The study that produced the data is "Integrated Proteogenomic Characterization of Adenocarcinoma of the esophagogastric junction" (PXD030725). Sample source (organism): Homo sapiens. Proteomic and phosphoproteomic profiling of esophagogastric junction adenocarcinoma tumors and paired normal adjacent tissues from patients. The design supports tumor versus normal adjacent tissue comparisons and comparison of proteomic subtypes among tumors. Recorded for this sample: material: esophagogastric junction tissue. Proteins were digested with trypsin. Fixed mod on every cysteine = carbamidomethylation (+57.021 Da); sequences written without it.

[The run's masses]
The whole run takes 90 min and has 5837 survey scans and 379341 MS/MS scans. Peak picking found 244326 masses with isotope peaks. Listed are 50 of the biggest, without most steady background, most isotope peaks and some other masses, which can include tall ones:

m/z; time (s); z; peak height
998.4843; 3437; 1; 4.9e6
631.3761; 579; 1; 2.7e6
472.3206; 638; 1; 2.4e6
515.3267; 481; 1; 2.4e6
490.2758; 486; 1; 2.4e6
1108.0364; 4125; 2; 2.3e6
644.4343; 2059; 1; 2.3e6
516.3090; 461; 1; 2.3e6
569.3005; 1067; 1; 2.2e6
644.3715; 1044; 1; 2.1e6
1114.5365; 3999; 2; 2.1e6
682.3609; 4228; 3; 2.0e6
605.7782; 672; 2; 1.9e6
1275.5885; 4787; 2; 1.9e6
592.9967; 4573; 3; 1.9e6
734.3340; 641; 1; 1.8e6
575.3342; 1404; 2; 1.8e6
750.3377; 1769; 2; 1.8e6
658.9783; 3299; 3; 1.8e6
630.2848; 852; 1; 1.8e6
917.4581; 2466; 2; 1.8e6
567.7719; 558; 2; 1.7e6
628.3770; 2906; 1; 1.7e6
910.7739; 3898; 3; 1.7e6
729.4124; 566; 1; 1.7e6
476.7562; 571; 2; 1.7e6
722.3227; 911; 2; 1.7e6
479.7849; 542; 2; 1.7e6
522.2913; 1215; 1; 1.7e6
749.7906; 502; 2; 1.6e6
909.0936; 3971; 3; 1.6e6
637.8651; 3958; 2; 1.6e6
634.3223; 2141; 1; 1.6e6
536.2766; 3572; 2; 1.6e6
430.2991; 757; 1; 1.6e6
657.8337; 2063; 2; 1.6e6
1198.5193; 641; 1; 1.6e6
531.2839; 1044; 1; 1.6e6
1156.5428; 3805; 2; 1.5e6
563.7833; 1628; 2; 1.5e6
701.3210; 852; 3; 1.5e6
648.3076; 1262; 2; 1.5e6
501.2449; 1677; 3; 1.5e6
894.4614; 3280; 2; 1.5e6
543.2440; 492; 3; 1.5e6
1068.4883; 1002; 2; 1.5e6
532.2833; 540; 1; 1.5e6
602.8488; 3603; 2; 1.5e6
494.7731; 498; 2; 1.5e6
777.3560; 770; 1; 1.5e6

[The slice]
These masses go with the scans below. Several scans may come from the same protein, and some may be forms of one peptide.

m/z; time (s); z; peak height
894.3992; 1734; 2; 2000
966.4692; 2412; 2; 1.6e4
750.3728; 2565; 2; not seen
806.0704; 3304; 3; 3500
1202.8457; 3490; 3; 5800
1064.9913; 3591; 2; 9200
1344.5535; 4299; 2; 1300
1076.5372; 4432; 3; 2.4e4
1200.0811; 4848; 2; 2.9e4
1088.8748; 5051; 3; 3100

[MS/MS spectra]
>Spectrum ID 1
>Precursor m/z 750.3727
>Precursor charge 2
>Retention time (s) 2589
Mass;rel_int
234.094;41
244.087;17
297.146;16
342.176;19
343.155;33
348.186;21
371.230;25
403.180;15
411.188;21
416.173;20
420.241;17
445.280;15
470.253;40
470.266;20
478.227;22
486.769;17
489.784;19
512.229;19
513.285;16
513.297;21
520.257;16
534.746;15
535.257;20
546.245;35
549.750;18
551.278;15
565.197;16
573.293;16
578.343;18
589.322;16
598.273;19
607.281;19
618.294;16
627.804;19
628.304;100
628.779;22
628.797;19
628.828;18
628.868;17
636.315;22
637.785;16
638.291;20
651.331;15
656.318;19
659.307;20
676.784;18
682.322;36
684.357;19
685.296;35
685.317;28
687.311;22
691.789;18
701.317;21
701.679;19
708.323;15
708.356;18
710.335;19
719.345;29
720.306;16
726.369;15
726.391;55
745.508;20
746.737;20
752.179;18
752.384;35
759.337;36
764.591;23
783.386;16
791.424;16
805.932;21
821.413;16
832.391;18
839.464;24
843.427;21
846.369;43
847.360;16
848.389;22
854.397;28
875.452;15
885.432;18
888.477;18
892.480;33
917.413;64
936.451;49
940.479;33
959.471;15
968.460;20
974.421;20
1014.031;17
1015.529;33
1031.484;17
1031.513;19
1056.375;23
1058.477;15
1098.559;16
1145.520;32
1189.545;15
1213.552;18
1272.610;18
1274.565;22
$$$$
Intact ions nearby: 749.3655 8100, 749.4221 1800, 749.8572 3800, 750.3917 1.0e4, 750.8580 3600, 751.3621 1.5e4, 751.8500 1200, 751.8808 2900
Matches: {"ILQDIASGSHPFSQ": "medium, 75%", "none of these": "very low, 25%"}
Assigned peaks: 470.266 is b4; 478.227 is y4; 551.278 is b11-H2O²⁺; 628.779 is y12-NH3²⁺; 685.296 is y6-NH3; 685.317 is y13-NH3²⁺; 759.337 is y7; 846.369 is y8; 917.413 is y9; 1145.520 is y11

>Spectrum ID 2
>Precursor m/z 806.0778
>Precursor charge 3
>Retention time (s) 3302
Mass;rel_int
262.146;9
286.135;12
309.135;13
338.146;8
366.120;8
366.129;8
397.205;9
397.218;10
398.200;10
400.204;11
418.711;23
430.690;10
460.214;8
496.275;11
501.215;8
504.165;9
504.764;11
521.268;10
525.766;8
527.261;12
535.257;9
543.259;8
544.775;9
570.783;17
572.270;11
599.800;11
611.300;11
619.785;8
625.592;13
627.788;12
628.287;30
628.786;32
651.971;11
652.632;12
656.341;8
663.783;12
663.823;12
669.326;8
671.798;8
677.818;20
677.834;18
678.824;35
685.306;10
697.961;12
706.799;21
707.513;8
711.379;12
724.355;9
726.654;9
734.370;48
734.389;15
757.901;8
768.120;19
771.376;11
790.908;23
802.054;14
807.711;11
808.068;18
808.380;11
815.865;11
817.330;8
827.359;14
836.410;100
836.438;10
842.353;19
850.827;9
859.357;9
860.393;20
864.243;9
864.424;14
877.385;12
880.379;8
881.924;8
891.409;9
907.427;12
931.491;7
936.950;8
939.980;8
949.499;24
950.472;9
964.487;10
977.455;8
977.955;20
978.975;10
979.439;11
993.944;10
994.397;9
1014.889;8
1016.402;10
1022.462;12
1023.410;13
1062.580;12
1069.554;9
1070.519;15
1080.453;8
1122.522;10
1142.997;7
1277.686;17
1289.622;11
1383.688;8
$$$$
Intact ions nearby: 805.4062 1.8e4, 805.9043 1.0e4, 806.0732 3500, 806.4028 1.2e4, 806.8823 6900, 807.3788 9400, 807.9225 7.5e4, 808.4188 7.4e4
Matches: {"QGHHGDVGAPIADVILPGAAYTEK": "fairly high, 90%"}
Assigned peaks: 397.205 is internal-PIAD; 418.711 is y8²⁺; 460.214 is b4; 496.275 is internal-PIADV; 535.257 is b11²⁺; 570.783 is b12²⁺; 611.300 is y5; 619.785 is b13-NH3²⁺; 628.287 is b13²⁺; 628.786 is b13²⁺+i; 669.326 is b14-NH3²⁺; 677.834 is b14²⁺; 734.370 is b15²⁺; 790.908 is b16²⁺; 836.410 is y8; 842.353 is b9-NH3; 931.491 is y9-H2O; 949.499 is y9; 1062.580 is y10; 1122.522 is b12-H2O

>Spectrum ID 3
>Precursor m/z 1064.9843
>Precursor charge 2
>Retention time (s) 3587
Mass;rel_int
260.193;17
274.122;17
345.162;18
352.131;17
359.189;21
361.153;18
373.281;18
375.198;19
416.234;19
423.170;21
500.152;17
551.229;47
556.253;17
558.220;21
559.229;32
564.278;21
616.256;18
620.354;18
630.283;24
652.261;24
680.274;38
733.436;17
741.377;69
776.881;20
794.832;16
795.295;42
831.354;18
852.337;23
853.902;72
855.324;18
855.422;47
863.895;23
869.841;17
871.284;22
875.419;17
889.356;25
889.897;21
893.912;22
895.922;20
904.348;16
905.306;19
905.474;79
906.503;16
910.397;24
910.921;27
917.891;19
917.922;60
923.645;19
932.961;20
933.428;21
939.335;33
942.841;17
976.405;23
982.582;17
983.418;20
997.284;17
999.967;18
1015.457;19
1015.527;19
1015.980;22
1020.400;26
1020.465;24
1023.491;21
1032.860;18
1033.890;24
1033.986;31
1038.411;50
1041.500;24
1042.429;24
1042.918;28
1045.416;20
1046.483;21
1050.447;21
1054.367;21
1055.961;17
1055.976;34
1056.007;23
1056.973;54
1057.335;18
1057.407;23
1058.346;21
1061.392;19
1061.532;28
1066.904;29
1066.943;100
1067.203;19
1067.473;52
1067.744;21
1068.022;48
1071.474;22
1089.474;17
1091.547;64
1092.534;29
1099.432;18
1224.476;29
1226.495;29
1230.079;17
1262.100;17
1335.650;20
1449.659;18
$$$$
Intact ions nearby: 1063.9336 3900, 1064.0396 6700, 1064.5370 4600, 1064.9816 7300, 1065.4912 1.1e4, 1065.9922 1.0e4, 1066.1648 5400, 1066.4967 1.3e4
Matches: {"MYGAQEDGSVGEGDLSCILK": "high, 99%"}
Assigned peaks: 260.193 is y2; 352.131 is b3; 361.153 is internal-LSC; 373.281 is y3; 423.170 is b4; 551.229 is b5; 620.354 is y5; 680.274 is b6; 733.436 is y6; 795.295 is b7; 853.902 is y16²⁺; 905.474 is y8; 917.922 is y18²⁺; 939.335 is b9; 1020.400 is b10-H2O; 1038.411 is b10; 1055.976 is parent-H2O²⁺; 1091.547 is y10; 1224.476 is b12
Likely co-fragmented peptide: CIAVGESDGSIWNPDGIDPK (2+, m/z 1065.49): 274.122 is b2; 345.162 is b3; 741.377 is y7; 855.422 is y8; 976.405 is b10; 1041.500 is y9

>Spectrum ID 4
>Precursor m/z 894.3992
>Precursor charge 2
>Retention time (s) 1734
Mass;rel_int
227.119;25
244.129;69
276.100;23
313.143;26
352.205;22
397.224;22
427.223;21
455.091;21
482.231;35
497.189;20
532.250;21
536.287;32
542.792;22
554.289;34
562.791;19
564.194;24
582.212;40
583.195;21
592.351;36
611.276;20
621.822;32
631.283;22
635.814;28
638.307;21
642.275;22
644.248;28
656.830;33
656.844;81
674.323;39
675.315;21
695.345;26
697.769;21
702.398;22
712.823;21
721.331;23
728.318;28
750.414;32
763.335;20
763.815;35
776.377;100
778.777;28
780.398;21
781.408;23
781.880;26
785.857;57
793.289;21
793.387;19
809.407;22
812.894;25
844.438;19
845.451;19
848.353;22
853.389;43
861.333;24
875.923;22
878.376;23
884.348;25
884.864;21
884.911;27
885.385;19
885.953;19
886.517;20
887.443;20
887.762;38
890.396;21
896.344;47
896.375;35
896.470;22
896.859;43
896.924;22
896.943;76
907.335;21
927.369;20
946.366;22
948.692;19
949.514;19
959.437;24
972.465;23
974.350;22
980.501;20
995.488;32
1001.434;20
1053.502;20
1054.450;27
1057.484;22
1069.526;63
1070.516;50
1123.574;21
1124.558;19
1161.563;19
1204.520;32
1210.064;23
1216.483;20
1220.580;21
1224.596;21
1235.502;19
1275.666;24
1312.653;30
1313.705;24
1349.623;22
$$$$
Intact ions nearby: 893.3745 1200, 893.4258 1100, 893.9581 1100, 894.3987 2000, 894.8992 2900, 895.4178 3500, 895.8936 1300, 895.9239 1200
Matches: {"YVYKPVMNQTCCPQ": "low, 55%", "none of these": "low, 45%"}
Assigned peaks: 244.129 is y2; 536.287 is b4-H2O; 554.289 is b4; 564.194 is y4; 750.414 is b6; 763.335 is y12²⁺; 763.815 is b12-H2O²⁺; 793.289 is y6; 885.385 is parent-H2O²⁺; 907.335 is y7; 995.488 is b8; 1123.574 is b9; 1216.483 is y10-H2O; 1224.596 is b10

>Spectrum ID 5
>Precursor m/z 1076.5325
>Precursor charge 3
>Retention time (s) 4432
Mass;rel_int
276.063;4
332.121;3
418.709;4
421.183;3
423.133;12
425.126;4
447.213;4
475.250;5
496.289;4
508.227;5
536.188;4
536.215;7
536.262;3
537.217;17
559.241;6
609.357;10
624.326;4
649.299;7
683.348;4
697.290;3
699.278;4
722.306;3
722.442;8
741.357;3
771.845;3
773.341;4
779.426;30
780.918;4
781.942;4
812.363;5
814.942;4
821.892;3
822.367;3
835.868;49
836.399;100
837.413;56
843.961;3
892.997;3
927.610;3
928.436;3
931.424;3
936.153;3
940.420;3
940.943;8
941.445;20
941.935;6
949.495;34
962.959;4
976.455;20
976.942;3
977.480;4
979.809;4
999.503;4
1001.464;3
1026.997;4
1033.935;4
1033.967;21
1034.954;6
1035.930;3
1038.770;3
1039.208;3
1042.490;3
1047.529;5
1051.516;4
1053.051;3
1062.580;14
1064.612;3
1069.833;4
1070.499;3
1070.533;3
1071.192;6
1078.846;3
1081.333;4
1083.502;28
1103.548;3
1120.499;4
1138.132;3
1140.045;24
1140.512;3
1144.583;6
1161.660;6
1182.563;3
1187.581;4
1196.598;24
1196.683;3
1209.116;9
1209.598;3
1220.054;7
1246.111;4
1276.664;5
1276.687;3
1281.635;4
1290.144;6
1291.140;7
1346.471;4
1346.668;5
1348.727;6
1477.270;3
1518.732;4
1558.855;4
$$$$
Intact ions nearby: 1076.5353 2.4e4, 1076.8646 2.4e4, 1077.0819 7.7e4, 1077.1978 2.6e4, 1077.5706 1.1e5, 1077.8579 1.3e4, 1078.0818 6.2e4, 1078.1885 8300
Compared with scan 2, the neutral mass is about 811.36 Da heavier. Recurring here: that scan's y8²⁺, y9 and y10. Shifted by that mass, divided by the ion's charge: scan 2's b11²⁺ to 940.943 (b17²⁺ here), b12²⁺ to 976.455 (b18²⁺ here), b13²⁺ to 1033.967 (b19²⁺ here), b14²⁺ to 1083.502 (b20²⁺ here), b15²⁺ to 1140.045 (b21²⁺ here).
Matches: {"DCFIIYQGHHGDVGAPIADVILPGAAYTEK": "high, 99%"}
Assigned peaks: 276.063 is b2; 418.709 is y8²⁺; 423.133 is b3; 475.250 is y9²⁺; 536.215 is b4; 559.241 is b9-NH3²⁺; 609.357 is internal-PIADVI; 649.299 is b5; 722.306 is b12²⁺; 771.845 is b13²⁺; 779.426 is y15²⁺; 812.363 is b6; 814.942 is y16²⁺; 835.868 is b15²⁺; 892.997 is y18²⁺; 940.420 is b7; 940.943 is b17²⁺; 949.495 is y9; 976.455 is b18²⁺; 1033.967 is b19²⁺; 1062.580 is y10; 1070.533 is parent-H2O³⁺; 1083.502 is b20²⁺; 1140.045 is b21²⁺; 1144.583 is y23²⁺; 1161.660 is y11; 1187.581 is b22-H2O²⁺; 1196.598 is b22²⁺; 1276.687 is y12; 1281.635 is y25-NH3²⁺; 1290.144 is y25²⁺

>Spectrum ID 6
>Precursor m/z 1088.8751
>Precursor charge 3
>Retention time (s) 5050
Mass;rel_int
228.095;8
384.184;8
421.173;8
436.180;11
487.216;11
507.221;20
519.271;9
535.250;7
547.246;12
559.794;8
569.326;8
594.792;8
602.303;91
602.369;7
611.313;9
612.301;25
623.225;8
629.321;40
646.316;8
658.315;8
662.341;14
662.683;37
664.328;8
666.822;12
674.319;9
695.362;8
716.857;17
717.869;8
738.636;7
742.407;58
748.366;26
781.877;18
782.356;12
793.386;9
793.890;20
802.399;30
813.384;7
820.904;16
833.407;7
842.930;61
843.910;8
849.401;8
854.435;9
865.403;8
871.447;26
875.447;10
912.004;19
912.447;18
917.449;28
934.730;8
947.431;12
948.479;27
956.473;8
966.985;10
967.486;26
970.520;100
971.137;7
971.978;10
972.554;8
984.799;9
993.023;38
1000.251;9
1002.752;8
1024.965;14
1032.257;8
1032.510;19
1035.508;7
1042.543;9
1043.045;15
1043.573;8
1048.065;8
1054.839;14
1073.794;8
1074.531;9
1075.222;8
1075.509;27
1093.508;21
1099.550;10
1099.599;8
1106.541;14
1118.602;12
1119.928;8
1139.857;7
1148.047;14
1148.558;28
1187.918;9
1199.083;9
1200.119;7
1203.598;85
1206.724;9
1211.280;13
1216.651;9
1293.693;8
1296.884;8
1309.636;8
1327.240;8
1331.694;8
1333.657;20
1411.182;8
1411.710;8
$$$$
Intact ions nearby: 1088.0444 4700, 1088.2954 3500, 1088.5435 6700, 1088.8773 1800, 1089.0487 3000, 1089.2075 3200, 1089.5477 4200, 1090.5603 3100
Matches: {"ATAASNLIEVFVDGQSVMVEPGTTVLQACEK": "high, 99%"}
Assigned peaks: 384.184 is b5-H2O; 436.180 is y3; 507.221 is y4; 569.326 is internal-PGTTVL; 602.303 is y11²⁺; 611.313 is b7-H2O; 612.301 is b7-NH3; 629.321 is b7; 658.315 is y12-NH3²⁺; 666.822 is y12²⁺; 742.407 is b8; 748.366 is y6; 781.877 is y14²⁺; 871.447 is b9; 948.479 is y8; 970.520 is b10; 1032.510 is y9-NH3; 1106.541 is y10; 1148.047 is y21²⁺; 1148.558 is y21²⁺+i; 1203.598 is y11; 1216.651 is b12; 1309.636 is y24-H2O²⁺; 1331.694 is b13

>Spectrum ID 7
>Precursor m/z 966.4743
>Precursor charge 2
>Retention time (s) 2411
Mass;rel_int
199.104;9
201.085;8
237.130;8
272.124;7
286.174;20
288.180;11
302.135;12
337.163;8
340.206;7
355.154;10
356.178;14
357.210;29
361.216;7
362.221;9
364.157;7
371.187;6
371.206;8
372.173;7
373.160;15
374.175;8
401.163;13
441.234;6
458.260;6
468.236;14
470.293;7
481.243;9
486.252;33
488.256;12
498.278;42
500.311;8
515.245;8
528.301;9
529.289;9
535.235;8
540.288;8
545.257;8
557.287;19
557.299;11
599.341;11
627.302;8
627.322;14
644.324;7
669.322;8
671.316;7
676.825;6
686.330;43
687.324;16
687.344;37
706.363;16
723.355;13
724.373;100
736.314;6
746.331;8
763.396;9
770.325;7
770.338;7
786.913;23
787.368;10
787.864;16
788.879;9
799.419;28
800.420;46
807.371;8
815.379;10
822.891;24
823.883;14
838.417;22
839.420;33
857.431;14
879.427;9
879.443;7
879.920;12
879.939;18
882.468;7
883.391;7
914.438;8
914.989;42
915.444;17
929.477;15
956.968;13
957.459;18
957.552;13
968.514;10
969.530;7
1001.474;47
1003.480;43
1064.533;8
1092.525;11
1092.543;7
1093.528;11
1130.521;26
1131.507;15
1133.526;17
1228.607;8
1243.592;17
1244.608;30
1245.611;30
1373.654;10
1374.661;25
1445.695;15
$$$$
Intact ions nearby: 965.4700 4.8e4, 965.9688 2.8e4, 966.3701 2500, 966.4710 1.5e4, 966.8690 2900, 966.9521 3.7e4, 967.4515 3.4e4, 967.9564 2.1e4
Matches: unidentified

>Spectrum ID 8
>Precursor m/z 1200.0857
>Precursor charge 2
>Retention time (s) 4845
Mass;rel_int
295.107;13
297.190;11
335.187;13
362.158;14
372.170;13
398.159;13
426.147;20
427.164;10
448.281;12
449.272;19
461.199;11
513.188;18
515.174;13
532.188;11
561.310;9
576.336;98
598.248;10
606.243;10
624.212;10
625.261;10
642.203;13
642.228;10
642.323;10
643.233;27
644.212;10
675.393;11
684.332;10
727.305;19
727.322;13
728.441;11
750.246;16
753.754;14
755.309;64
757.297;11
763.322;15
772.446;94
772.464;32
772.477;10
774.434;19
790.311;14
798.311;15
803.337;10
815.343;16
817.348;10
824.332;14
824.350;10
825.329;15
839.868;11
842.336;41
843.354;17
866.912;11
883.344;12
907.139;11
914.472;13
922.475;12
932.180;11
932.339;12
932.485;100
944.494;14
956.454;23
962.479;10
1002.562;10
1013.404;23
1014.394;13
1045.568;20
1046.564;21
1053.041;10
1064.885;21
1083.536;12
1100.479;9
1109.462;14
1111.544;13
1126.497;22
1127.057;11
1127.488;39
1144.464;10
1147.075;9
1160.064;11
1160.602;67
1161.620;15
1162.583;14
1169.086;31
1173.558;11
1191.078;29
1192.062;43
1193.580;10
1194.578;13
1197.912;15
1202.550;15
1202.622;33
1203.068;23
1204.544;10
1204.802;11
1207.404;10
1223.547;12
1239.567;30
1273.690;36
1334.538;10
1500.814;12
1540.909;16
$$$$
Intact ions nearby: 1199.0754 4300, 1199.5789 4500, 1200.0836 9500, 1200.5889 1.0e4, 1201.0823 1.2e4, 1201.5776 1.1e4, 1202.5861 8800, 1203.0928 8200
Matches: {"M(+15.99)FMSELSGNIIDICPVGALTSK": "fairly high, 85%", "MFM(+15.99)SELSGNIIDICPVGALTSK": "very low, 15%"}
The site of the modification is ambiguous.
Assigned peaks (best match): 295.107 is b2; 335.187 is y3; 398.159 is a3; 426.147 is b3; 448.281 is y4; 513.188 is b4; 576.336 is y6; 624.212 is b5-H2O; 642.228 is b5; 675.393 is y7; 755.309 is b6; 772.464 is y8; 824.332 is b7-H2O; 825.329 is b7-H2O+i; 842.336 is b7; 914.472 is y9-H2O; 932.485 is y9; 1013.404 is b9; 1045.568 is y10; 1046.564 is y10+i; 1053.041 is y20²⁺; 1109.462 is b10-NH3; 1126.497 is b10; 1160.602 is y11; 1191.078 is parent-H2O²⁺; 1239.567 is b11; 1273.690 is y12; 1500.814 is y14

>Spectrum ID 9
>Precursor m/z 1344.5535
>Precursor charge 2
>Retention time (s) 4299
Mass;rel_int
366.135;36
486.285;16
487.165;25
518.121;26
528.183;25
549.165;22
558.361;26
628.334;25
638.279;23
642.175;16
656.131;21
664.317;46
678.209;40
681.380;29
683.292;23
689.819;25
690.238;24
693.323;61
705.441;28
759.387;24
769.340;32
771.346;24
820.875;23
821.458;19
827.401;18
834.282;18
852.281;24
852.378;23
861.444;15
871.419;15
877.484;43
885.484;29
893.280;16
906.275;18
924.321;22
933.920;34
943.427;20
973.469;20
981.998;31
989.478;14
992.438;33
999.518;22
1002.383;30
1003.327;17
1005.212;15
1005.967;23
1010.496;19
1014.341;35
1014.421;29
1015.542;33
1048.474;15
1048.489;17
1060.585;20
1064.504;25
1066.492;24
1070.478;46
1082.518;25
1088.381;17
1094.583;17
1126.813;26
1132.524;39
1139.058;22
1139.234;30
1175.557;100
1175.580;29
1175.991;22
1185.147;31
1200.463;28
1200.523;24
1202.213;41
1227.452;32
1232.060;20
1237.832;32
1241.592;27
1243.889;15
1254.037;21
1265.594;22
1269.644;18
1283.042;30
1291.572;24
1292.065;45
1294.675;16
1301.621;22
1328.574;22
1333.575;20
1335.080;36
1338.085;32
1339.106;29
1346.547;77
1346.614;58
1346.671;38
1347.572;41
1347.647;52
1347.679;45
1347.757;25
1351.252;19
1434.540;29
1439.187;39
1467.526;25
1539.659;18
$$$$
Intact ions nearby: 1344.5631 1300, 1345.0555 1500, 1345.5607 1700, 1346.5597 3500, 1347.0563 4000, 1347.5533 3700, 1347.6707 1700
Matches: {"GSCEDEPMDSTMDDAVAGDFALINK": "low, 60%", "none of these": "low, 40%"}
Assigned peaks: 549.165 is b5; 558.361 is y5; 678.209 is b6; 705.441 is y6; 877.484 is y8; 1003.327 is b9-H2O; 1005.967 is y19²⁺

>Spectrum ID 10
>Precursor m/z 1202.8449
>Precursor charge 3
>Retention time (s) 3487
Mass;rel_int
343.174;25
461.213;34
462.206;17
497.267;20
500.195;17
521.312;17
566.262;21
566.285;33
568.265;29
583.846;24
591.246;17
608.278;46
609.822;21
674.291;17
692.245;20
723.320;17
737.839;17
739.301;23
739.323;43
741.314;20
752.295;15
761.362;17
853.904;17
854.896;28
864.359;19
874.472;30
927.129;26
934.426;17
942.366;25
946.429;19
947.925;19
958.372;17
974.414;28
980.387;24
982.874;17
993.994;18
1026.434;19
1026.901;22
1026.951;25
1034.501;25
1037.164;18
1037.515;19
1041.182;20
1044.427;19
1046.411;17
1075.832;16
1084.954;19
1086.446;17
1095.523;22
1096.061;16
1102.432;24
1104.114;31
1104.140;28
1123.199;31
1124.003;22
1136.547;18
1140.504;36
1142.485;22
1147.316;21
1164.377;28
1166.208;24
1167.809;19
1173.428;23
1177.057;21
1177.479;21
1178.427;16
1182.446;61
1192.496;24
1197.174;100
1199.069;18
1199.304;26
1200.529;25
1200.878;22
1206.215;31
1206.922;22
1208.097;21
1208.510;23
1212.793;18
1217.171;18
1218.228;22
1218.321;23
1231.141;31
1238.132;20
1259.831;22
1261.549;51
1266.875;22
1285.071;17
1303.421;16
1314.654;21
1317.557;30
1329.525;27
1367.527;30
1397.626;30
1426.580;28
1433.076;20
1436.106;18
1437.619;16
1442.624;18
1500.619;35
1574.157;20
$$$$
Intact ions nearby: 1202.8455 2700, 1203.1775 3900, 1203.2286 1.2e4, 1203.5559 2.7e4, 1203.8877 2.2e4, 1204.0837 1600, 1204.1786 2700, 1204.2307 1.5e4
Matches: {"LLANHPLDCPICDQGGECDLQDQSMMFGNDR": "medium, 75%", "none of these": "very low, 25%"}
Assigned peaks: 461.213 is y4; 566.285 is b10²⁺; 591.246 is y5-NH3; 608.278 is y5; 739.323 is y6; 874.472 is b8; 980.387 is y17²⁺; 1034.501 is b9; 1044.427 is y18²⁺; 1173.428 is y20-NH3²⁺; 1182.446 is y10-H2O; 1197.174 is parent-NH3³⁺; 1261.549 is b22²⁺

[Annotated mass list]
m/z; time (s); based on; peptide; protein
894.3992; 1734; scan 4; YVYKPVMNQTCCPQ (uncertain); ATE1, if the peptide is right
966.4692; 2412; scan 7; not assigned; -
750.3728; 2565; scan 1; ILQDIASGSHPFSQ (uncertain); NDUFS1, if the peptide is right
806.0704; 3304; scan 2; QGHHGDVGAPIADVILPGAAYTEK; NDUFS1
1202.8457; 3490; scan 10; LLANHPLDCPICDQGGECDLQDQSMMFGNDR (uncertain); NDUFS1, if the peptide is right
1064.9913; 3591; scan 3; MYGAQEDGSVGEGDLSCILK; LPCAT1
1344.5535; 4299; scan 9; GSCEDEPMDSTMDDAVAGDFALINK (uncertain); ATE1, if the peptide is right
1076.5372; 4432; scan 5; DCFIIYQGHHGDVGAPIADVILPGAAYTEK; NDUFS1
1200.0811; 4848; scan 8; M(+15.99)FMSELSGNIIDICPVGALTSK (site uncertain); NDUFS1
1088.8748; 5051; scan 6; ATAASNLIEVFVDGQSVMVEPGTTVLQACEK; NDUFS1

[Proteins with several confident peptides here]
- Scans 2, 5, 6 and 8: 4 peptides of NADH-ubiquinone oxidoreductase 75 kDa subunit, mitochondrial (NDUFS1, P28331). These scans cover residues 25-55, 213-234 and 563-592 of its 727 residues. Scans 1 and 10 may belong here too.